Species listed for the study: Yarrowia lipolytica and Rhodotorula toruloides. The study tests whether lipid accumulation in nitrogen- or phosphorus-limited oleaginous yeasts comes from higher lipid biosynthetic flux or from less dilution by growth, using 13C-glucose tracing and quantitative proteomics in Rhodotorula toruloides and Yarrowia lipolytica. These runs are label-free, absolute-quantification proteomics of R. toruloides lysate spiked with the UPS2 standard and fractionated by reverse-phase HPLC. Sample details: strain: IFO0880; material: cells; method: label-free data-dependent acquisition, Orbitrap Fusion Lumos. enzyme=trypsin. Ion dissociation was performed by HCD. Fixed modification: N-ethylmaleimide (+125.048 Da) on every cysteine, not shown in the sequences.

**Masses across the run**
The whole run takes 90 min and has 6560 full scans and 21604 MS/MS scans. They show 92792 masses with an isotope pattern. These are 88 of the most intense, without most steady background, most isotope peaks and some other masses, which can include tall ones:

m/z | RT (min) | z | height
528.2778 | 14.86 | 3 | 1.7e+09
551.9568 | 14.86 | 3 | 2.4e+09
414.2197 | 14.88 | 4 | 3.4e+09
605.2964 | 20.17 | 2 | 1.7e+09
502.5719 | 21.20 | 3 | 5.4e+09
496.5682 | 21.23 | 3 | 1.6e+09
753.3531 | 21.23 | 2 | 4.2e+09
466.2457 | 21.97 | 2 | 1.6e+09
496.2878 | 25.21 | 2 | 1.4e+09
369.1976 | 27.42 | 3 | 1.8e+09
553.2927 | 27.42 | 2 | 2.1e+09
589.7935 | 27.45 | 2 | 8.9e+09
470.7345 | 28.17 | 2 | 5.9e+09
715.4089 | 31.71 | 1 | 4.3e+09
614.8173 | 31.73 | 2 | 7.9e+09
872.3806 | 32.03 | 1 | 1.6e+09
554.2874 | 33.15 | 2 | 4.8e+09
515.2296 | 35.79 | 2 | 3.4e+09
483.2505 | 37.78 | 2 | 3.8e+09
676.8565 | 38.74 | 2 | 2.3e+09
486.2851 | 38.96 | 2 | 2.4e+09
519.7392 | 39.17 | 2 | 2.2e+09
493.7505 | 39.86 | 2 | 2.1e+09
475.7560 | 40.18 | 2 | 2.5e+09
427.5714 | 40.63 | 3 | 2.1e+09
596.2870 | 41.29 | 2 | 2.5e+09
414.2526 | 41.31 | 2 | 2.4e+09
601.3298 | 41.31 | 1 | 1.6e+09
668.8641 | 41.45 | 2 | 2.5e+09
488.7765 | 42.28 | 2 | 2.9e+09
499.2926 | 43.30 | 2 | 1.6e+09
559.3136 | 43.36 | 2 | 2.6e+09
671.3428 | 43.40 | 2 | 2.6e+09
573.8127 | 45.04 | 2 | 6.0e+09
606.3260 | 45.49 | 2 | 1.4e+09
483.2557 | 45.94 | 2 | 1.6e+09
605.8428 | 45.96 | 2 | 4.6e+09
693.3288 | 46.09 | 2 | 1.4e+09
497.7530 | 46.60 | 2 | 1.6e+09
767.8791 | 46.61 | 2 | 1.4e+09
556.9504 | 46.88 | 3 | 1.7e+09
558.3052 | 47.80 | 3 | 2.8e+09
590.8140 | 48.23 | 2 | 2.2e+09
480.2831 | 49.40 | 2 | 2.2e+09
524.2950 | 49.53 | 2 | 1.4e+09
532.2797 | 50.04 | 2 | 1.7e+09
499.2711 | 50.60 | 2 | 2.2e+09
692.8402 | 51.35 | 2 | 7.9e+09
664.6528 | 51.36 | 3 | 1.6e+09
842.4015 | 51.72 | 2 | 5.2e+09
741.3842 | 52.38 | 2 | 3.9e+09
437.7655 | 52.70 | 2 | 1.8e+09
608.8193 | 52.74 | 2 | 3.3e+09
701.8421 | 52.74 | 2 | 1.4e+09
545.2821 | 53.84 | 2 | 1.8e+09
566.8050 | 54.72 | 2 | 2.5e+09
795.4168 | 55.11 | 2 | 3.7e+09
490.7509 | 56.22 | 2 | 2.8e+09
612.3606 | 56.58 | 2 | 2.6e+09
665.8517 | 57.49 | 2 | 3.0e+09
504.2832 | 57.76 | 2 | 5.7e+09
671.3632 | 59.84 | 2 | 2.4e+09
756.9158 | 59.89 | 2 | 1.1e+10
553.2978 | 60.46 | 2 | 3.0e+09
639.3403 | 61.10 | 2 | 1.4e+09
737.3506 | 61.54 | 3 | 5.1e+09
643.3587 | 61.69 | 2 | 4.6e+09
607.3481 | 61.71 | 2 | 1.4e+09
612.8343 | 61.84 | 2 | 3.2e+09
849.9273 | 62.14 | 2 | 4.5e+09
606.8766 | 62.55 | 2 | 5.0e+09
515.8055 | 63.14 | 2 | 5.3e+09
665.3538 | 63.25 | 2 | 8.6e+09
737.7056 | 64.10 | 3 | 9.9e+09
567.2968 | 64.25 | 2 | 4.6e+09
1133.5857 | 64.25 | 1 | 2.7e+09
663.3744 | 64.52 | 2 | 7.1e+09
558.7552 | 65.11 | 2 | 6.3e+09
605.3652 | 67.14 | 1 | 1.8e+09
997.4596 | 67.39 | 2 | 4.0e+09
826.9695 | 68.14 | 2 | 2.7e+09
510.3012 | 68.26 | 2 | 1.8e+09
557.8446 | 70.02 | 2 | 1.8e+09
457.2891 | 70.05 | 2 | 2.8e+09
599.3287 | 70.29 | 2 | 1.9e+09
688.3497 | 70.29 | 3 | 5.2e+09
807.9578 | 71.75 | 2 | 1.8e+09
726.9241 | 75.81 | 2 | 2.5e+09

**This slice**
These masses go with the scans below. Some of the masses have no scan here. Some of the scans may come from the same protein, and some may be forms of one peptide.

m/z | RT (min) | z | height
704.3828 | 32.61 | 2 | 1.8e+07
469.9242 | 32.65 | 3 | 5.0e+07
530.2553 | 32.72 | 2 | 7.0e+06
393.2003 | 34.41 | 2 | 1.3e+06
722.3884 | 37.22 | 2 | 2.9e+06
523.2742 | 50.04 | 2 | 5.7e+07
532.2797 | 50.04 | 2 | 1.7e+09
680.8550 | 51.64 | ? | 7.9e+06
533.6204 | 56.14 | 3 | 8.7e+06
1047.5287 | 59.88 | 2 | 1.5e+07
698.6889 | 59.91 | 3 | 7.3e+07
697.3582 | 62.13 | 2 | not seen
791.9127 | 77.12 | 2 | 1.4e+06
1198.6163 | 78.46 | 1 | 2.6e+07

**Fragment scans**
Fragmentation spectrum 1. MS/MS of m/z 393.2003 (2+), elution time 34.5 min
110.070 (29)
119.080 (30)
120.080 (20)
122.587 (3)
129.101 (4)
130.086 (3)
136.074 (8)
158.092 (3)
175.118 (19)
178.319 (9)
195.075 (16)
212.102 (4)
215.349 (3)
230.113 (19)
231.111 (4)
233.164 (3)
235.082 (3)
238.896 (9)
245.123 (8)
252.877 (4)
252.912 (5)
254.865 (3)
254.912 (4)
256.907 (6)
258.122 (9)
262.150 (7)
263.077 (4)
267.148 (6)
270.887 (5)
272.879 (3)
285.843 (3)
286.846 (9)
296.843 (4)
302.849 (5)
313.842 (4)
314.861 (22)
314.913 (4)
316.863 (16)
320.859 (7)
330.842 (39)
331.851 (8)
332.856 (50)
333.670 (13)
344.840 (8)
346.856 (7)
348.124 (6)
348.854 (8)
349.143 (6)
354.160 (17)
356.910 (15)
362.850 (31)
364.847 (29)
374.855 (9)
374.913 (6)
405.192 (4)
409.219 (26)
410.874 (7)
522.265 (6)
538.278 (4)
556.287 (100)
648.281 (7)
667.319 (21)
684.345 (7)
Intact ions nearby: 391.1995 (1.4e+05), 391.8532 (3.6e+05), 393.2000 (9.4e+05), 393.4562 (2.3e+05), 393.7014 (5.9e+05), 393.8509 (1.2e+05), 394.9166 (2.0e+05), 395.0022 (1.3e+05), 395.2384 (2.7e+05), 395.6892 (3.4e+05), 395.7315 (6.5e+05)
Marked peaks:
ion	m/z
immonium F	120.080
y1-NH3	158.092
y1	175.118
b3-H2O	212.102
b3	230.113
y2-NH3	245.123
y2	262.150
y3	409.219
y4-H2O	538.278
y4	556.287
Top hit: ASAFFSR
Match confidence: very low
Other contenders: n/a

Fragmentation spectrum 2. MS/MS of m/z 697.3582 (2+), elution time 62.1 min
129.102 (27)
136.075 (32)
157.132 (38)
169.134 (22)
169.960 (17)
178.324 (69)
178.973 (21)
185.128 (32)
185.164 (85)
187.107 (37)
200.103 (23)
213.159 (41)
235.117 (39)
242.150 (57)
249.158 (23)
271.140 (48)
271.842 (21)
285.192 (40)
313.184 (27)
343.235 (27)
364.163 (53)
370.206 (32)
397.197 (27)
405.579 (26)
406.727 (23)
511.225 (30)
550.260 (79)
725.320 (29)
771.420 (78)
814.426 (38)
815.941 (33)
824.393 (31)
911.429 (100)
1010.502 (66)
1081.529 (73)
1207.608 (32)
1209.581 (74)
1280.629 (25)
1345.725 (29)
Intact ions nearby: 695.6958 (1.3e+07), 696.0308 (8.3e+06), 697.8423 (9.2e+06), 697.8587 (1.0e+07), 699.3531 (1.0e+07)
Marked peaks:
ion	m/z
a2	157.132
b2	185.128
y2	187.107
int. AGA	200.103
b3	242.150
int. AGAA	271.140
a4	285.192
b4	313.184
int. PHE	364.163
int. FPHE	511.225
y5	550.260
y8	911.429
y9	1010.502
y10	1081.529
b12	1207.608
y12	1209.581
y13	1280.629
Top hit: LAGAAVDVFPHEPA
Match confidence: very high
Other contenders: n/a

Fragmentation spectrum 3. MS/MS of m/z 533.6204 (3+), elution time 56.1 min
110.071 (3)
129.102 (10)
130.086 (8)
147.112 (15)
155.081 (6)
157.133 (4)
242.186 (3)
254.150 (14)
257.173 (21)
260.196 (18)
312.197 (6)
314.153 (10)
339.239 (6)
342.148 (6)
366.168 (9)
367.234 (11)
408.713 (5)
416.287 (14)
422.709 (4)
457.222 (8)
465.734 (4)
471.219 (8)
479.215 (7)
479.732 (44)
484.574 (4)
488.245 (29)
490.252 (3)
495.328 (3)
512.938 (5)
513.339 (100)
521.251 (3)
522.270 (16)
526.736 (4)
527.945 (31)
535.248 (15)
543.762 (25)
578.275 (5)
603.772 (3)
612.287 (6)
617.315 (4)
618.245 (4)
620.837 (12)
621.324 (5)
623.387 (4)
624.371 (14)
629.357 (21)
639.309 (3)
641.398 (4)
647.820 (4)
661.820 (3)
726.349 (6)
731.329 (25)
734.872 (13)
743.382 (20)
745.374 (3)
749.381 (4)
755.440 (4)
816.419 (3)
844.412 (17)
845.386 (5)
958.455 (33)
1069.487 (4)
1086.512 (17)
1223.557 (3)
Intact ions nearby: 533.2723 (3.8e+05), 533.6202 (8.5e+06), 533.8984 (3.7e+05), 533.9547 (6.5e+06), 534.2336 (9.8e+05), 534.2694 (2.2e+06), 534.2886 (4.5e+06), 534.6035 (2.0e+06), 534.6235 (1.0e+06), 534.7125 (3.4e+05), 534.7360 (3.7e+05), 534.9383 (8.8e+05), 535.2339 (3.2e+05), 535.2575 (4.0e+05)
Marked peaks:
ion	m/z
immonium H	110.071
y1-H2O	129.102
y1-NH3	130.086
y1	147.112
int. PG	155.081
y2-H2O	242.186
int. PGV	254.150
y5 2+	257.173
y2	260.196
a2	314.153
b2	342.148
b5 2+	366.168
int. PGVL	367.234
y4	416.287
b6 2+	422.709
b7-NH3 2+	471.219
b7 2+	479.732
y5	513.339
p-NH3 3+	527.945
b8-NH3 2+	535.248
b8 2+	543.762
b4	578.275
b10-NH3 2+	612.287
int. CHVH[Oxidation]	618.245
y11-NH3 2+	620.837
y6-NH3	624.371
y11 2+	629.357
y6	641.398
b11-NH3 2+	661.820
b5	731.329
y12-NH3 2+	734.872
y12 2+	743.382
y7	755.440
a6	816.419
b6	844.412
b7	958.455
b8-NH3	1069.487
b8	1086.512
b10-NH3	1223.557
Top hit: LCHVH[Oxidation]LNQPGVLK
Match confidence: high
Other contenders: n/a

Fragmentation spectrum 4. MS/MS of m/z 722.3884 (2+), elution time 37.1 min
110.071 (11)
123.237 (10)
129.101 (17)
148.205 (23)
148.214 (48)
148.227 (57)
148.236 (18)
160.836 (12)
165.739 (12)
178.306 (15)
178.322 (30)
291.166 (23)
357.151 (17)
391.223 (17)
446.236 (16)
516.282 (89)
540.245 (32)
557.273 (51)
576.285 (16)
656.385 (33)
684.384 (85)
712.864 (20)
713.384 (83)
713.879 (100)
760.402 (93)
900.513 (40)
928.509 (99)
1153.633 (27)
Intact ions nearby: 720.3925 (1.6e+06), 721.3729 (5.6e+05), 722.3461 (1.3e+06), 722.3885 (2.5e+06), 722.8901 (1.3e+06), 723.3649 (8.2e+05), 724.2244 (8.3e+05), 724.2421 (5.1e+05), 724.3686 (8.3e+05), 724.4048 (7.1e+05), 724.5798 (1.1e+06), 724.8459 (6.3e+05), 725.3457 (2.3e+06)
Marked peaks:
ion	m/z
y3	291.166
b8 2+	391.223
y5	516.282
int. PFPQS	557.273
a7	656.385
b7	684.384
p-H2O 2+	713.384
p-NH3 2+	713.879
y7	760.402
a9	900.513
b9	928.509
b11	1153.633
Top hit: QRASGAIPFPQSGK
Match confidence: high
Other contenders: n/a

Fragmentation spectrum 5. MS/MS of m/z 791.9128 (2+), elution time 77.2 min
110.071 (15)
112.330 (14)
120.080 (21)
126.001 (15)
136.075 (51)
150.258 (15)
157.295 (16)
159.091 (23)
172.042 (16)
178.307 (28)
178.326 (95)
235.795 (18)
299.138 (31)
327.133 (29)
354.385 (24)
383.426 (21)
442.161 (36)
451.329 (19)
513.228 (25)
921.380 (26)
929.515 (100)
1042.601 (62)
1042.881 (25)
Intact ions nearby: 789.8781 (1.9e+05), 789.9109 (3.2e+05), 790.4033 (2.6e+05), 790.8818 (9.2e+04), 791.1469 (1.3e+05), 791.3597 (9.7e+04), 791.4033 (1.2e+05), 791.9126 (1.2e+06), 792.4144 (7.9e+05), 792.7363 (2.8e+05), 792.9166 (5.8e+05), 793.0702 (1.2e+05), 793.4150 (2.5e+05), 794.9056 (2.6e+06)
Marked peaks:
ion	m/z
immonium Y	136.075
a2	299.138
b2	327.133
b3	442.161
y9	929.515
y10	1042.601
Top hit: YYDVLPIM[Oxidation]PLGSAK
Match confidence: high
Other contenders: n/a

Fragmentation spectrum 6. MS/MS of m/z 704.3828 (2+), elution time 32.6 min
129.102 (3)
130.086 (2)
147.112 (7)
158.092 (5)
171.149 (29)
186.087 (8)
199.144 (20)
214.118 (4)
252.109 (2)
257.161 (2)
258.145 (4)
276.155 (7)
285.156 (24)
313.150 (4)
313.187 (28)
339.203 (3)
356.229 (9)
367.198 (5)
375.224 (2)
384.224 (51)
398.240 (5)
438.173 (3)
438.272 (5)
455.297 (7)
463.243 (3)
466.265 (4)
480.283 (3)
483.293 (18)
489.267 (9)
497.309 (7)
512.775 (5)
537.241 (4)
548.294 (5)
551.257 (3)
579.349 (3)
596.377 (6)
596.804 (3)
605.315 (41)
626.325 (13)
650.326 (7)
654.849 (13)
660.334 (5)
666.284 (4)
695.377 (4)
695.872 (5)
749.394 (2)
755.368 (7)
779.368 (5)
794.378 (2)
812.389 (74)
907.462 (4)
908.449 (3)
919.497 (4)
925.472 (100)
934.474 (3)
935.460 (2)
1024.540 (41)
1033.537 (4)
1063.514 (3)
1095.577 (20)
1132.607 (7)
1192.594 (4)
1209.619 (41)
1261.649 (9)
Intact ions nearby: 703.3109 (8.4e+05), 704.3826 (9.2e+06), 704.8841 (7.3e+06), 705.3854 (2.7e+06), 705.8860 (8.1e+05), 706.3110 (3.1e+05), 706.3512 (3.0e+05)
Marked peaks:
ion	m/z
y1-H2O	129.102
y1-NH3	130.086
y1	147.112
int. NA-CO	158.092
a2	171.149
int. NA	186.087
b2	199.144
int. VN	214.118
int. HN	252.109
y2-H2O	258.145
y2	276.155
int. VNA	285.156
b3	313.187
a4	356.229
b4-NH3	367.198
y3	375.224
b4	384.224
int. NAVL	398.240
int. GEHN	438.173
a5	455.297
y8 2+	463.243
b5-NH3	466.265
b5	483.293
y4	489.267
y9 2+	512.775
y10 2+	548.294
b6-NH3	579.349
b6	596.377
y11-NH3 2+	596.804
y11 2+	605.315
y5	626.325
y12 2+	654.849
p-H2O 2+	695.377
p-NH3 2+	695.872
y6	755.368
y7-H2O	794.378
y7	812.389
y8-H2O	907.462
y8-NH3	908.449
b9	919.497
y8	925.472
y9	1024.540
b10	1033.537
y10	1095.577
b11	1132.607
y11-NH3	1192.594
y11	1209.619
b12	1261.649
Top hit: VVNAVLGEHNVEK
Match confidence: very high
Other contenders: n/a

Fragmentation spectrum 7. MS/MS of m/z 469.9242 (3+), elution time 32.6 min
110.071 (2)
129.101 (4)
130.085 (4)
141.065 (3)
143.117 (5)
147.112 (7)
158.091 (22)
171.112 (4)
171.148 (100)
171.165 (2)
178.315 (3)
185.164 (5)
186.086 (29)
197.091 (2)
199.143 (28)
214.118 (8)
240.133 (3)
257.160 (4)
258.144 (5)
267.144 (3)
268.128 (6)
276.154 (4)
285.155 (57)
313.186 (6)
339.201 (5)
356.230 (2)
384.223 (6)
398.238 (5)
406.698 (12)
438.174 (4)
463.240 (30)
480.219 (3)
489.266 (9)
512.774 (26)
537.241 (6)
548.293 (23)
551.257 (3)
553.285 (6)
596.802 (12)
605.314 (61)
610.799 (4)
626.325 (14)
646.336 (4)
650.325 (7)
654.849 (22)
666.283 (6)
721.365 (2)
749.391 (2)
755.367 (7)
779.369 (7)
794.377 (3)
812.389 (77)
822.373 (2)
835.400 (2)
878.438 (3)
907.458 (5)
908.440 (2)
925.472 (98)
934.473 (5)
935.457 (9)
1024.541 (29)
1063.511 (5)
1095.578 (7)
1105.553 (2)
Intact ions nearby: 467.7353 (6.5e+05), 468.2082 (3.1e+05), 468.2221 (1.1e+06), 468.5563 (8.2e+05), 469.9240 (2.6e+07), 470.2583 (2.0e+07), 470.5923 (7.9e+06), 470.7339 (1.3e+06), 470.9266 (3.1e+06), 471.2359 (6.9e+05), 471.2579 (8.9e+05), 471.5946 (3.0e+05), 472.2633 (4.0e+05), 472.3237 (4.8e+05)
The same neutral mass as scan 6, at another charge and at about the same time. Recurring here: that scan's y8, y8 2+, y9, y9 2+, y10, y10 2+, y11 2+ and y12 2+.
Marked peaks:
ion	m/z
immonium H	110.071
y1-H2O	129.101
y1-NH3	130.085
int. AV-CO	143.117
y1	147.112
int. NA-CO	158.091
int. AV	171.112
a2	171.148
int. NA	186.086
b2	199.143
int. VN	214.118
y2-H2O	258.144
y2	276.154
int. VNA	285.155
b3	313.186
a4	356.230
b4	384.223
int. NAVL	398.238
y7 2+	406.698
int. GEHN	438.174
y8 2+	463.240
int. EHNV	480.219
y4	489.266
y9 2+	512.774
y10 2+	548.293
y11-NH3 2+	596.802
y11 2+	605.314
y5	626.325
y12-NH3 2+	646.336
y12 2+	654.849
y6	755.367
y7-H2O	794.377
y7	812.389
y8-H2O	907.458
y8-NH3	908.440
y8	925.472
y9	1024.541
y10	1095.578
Top hit: VVNAVLGEHNVEK
Match confidence: very high
Other contenders: n/a

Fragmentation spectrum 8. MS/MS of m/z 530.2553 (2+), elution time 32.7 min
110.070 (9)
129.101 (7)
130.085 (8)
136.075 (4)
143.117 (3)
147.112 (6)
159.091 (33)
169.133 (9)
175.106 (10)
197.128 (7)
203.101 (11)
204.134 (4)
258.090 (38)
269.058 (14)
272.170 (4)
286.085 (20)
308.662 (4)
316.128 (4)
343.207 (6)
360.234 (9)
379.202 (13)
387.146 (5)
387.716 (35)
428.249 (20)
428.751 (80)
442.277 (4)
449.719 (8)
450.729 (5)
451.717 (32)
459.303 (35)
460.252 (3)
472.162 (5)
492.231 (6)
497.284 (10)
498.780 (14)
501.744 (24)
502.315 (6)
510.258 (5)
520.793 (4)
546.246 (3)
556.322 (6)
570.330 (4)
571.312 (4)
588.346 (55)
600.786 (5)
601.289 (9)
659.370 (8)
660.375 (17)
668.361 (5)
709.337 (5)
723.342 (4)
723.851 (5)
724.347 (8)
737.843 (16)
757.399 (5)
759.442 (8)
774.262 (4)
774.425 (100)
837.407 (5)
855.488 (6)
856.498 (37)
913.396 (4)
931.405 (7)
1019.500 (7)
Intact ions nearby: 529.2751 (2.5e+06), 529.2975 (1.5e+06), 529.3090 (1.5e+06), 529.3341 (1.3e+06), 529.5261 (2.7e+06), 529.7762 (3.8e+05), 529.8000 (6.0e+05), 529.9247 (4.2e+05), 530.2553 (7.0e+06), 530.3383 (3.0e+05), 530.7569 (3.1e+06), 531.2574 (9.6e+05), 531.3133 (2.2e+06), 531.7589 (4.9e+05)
Marked peaks:
ion	m/z
y1-H2O	129.101
y1-NH3	130.085
y1	147.112
immonium W	159.091
y2	204.134
a2	258.090
b2	286.085
int. WE	316.128
y3-NH3	343.207
y3	360.234
y6-NH3 2+	379.202
y6 2+	387.716
y4-NH3	442.277
y4	459.303
b3	472.162
y7 2+	501.744
y5-H2O	570.330
y5	588.346
y6-NH3	757.399
y6	774.425
b7	913.396
Top hit: GCWEVRGK
Match confidence: very high
Other contenders: n/a

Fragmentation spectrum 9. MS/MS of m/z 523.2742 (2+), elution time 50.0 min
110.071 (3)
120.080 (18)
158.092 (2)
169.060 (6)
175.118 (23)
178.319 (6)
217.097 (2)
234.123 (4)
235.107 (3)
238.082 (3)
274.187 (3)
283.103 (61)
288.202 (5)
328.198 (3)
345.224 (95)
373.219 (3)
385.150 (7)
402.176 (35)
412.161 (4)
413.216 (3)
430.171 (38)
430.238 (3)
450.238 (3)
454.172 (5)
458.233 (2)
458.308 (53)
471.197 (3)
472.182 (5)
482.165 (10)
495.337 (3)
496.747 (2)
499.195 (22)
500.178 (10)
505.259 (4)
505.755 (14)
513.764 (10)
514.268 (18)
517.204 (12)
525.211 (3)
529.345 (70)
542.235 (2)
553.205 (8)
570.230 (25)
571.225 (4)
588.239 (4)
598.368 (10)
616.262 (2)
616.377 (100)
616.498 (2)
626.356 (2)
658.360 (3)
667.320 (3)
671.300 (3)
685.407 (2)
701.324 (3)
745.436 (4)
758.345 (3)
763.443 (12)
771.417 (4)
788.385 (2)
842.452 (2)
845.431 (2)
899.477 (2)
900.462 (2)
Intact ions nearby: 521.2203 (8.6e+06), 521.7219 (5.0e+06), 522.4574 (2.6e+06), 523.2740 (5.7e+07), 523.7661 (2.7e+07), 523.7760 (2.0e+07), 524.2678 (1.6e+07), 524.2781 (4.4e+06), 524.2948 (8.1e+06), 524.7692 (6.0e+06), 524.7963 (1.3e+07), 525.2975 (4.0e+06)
Marked peaks:
ion	m/z
immonium F	120.080
y1-NH3	158.092
b2	169.060
y1	175.118
int. FS-H2O	217.097
int. FS	235.107
b3	283.103
y2	288.202
y3-NH3	328.198
y3	345.224
y7-H2O 2+	373.219
a4	402.176
b4-H2O	412.161
b4	430.171
y8-H2O 2+	430.238
y4	458.308
b5-H2O	499.195
b5-NH3	500.178
p-H2O 2+	514.268
b5	517.204
y5	529.345
b6-H2O	570.230
b6	588.239
y6-H2O	598.368
y6	616.377
b7	701.324
y7-H2O	745.436
b8	758.345
y7	763.443
Top hit: [Glu->pyro-Glu]-EGNFSAIGIR
Match confidence: moderate
Other contenders: n/a

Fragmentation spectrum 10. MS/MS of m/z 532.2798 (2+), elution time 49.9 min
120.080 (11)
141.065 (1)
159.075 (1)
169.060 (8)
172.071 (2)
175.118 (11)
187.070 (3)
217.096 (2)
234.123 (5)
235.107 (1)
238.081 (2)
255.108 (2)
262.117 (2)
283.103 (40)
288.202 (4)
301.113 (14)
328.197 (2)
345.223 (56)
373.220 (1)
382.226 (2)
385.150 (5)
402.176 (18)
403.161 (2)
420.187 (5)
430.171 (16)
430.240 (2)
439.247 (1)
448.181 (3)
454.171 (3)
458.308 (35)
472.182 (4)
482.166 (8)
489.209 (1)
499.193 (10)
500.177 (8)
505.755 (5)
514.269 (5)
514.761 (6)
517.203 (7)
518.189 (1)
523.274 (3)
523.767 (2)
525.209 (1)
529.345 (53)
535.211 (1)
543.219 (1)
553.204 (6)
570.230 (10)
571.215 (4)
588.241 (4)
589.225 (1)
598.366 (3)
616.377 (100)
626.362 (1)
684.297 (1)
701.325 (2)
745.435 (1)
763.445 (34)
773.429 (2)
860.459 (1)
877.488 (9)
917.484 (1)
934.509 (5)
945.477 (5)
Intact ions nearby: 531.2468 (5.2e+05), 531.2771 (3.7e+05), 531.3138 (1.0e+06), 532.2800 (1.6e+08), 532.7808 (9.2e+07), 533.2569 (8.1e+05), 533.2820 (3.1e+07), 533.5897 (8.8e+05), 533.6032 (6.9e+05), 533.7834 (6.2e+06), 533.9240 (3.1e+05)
Marked peaks:
ion	m/z
immonium F	120.080
a2	159.075
b2-H2O	169.060
int. GN	172.071
y1	175.118
b2	187.070
int. FS-H2O	217.096
int. NF-CO	234.123
int. FS	235.107
int. NF	262.117
b3-H2O	283.103
y2	288.202
b3	301.113
y3-NH3	328.197
y3	345.223
y7-H2O 2+	373.220
y7 2+	382.226
a4	420.187
b4-H2O	430.171
y8-H2O 2+	430.240
y8 2+	439.247
b4	448.181
y4	458.308
b5-H2O	517.203
b5-NH3	518.189
p-H2O 2+	523.274
p-NH3 2+	523.767
y5	529.345
b5	535.211
b6-H2O	588.241
b6-NH3	589.225
y6-H2O	598.366
y6	616.377
b7-H2O	701.325
y7-H2O	745.435
y7	763.445
y8-NH3	860.459
y8	877.488
y9-NH3	917.484
y9	934.509
Top hit: EGNFSAIGIR
Match confidence: very high
Other contenders: n/a

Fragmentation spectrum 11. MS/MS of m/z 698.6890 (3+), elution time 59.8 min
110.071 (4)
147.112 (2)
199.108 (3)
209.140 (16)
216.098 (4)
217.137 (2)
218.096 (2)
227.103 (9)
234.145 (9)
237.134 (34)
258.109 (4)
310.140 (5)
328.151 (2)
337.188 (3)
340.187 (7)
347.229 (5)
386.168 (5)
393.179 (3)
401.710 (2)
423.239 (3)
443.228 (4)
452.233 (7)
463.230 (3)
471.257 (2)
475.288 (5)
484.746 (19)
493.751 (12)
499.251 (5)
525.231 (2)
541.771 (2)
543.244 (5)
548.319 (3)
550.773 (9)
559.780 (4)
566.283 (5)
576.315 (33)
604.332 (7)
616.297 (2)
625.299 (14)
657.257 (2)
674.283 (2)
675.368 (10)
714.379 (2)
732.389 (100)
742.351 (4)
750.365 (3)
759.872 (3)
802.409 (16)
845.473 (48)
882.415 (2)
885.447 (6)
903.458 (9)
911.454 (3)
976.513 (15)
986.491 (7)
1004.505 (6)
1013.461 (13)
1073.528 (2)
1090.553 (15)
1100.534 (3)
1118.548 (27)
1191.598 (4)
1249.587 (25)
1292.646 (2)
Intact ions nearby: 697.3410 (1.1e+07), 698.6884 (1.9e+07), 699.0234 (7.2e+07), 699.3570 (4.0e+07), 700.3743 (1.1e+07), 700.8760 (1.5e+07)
Marked peaks:
ion	m/z
immonium H	110.071
y1	147.112
int. PE-CO	199.108
a2	209.140
int. TN	216.098
int. PE	227.103
y2	234.145
b2	237.134
int. EQ	258.109
int. PET-H2O	310.140
int. PET	328.151
b6 2+	337.188
int. PEL	340.187
y3	347.229
int. GAEQ	386.168
b7 2+	401.710
y8 2+	423.239
b8-H2O 2+	443.228
b8 2+	452.233
b4	463.230
y4	475.288
b9-H2O 2+	493.751
int. PETTN	543.244
a5	548.319
b10-H2O 2+	550.773
b10 2+	559.780
int. PELPE	566.283
b5	576.315
y5	604.332
b11-H2O 2+	616.297
b11 2+	625.299
int. PETTNM	674.283
y6	675.368
y7-H2O	714.379
y7	732.389
y14 2+	759.872
b7	802.409
y8	845.473
b8-H2O	885.447
b8	903.458
y9	976.513
b9-H2O	986.491
b9	1004.505
y10-NH3	1073.528
y10	1090.553
b10-H2O	1100.534
b10	1118.548
y11	1191.598
b11	1249.587
y12	1292.646
Top hit: HVPELPETTNMIGAEQISK
Match confidence: very high
Other contenders: n/a

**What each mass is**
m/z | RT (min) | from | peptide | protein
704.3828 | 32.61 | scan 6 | VVNAVLGEHNVEK | BY PROTMAP: gi|472588379|gb|EMS25851.1| D-3-phosphoglycerate dehydrogenase [Rhodosporidium toruloides NP11] gi|647396169|emb|CDR38192.1| RHTO0S03e05512g1_1 [Rhodosporidium toruloides] (A0A0K3C567)
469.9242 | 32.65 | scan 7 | VVNAVLGEHNVEK | BY PROTMAP: gi|472588379|gb|EMS25851.1| D-3-phosphoglycerate dehydrogenase [Rhodosporidium toruloides NP11] gi|647396169|emb|CDR38192.1| RHTO0S03e05512g1_1 [Rhodosporidium toruloides] (A0A0K3C567)
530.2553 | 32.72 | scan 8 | GCWEVRGK | BY PROTMAP: gi|472588379|gb|EMS25851.1| D-3-phosphoglycerate dehydrogenase [Rhodosporidium toruloides NP11] gi|647396169|emb|CDR38192.1| RHTO0S03e05512g1_1 [Rhodosporidium toruloides] (A0A0K3C567)
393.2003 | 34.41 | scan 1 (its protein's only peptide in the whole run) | ASAFFSR (only a guess) | RRM domain-containing protein (A0A1D8NDT6), if the peptide is right (rests on one peptide)
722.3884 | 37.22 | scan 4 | QRASGAIPFPQSGK | BY PROTMAP: gi|472588379|gb|EMS25851.1| D-3-phosphoglycerate dehydrogenase [Rhodosporidium toruloides NP11] gi|647396169|emb|CDR38192.1| RHTO0S03e05512g1_1 [Rhodosporidium toruloides] (A0A0K3C567)
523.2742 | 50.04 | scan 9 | [Glu->pyro-Glu]-EGNFSAIGIR (uncertain) | BY PROTMAP: gi|472588379|gb|EMS25851.1| D-3-phosphoglycerate dehydrogenase [Rhodosporidium toruloides NP11] gi|647396169|emb|CDR38192.1| RHTO0S03e05512g1_1 [Rhodosporidium toruloides] (A0A0K3C567), if the peptide is right
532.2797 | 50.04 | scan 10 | EGNFSAIGIR | BY PROTMAP: gi|472588379|gb|EMS25851.1| D-3-phosphoglycerate dehydrogenase [Rhodosporidium toruloides NP11] gi|647396169|emb|CDR38192.1| RHTO0S03e05512g1_1 [Rhodosporidium toruloides] (A0A0K3C567)
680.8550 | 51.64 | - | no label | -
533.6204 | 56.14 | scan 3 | LCHVH[Oxidation]LNQPGVLK | BY PROTMAP: gi|472588379|gb|EMS25851.1| D-3-phosphoglycerate dehydrogenase [Rhodosporidium toruloides NP11] gi|647396169|emb|CDR38192.1| RHTO0S03e05512g1_1 [Rhodosporidium toruloides] (A0A0K3C567)
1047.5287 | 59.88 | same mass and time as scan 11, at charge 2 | HVPELPETTNMIGAEQISK | BY PROTMAP: gi|472588379|gb|EMS25851.1| D-3-phosphoglycerate dehydrogenase [Rhodosporidium toruloides NP11] gi|647396169|emb|CDR38192.1| RHTO0S03e05512g1_1 [Rhodosporidium toruloides] (A0A0K3C567)
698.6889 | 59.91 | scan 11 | HVPELPETTNMIGAEQISK | BY PROTMAP: gi|472588379|gb|EMS25851.1| D-3-phosphoglycerate dehydrogenase [Rhodosporidium toruloides NP11] gi|647396169|emb|CDR38192.1| RHTO0S03e05512g1_1 [Rhodosporidium toruloides] (A0A0K3C567)
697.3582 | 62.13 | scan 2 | LAGAAVDVFPHEPA | BY PROTMAP: gi|472588379|gb|EMS25851.1| D-3-phosphoglycerate dehydrogenase [Rhodosporidium toruloides NP11] gi|647396169|emb|CDR38192.1| RHTO0S03e05512g1_1 [Rhodosporidium toruloides] (A0A0K3C567)
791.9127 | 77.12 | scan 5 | YYDVLPIM[Oxidation]PLGSAK | BY PROTMAP: gi|472588379|gb|EMS25851.1| D-3-phosphoglycerate dehydrogenase [Rhodosporidium toruloides NP11] gi|647396169|emb|CDR38192.1| RHTO0S03e05512g1_1 [Rhodosporidium toruloides] (A0A0K3C567)
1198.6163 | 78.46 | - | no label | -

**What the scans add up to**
- Scans 2, 3, 4, 5, 6, 7, 8, 10 and 11: 8 peptides of BY PROTMAP: gi|472588379|gb|EMS25851.1| D-3-phosphoglycerate dehydrogenase [Rhodosporidium toruloides NP11] gi|647396169|emb|CDR38192.1| RHTO0S03e05512g1_1 [Rhodosporidium toruloides] (FGENESH: predicted gene_1.640, A0A0K3C567). These scans cover residues 49-62, 115-124, 209-216, 243-256, 274-292, 322-335 and 414-439 of its 483 residues. Scan 9 may belong here too.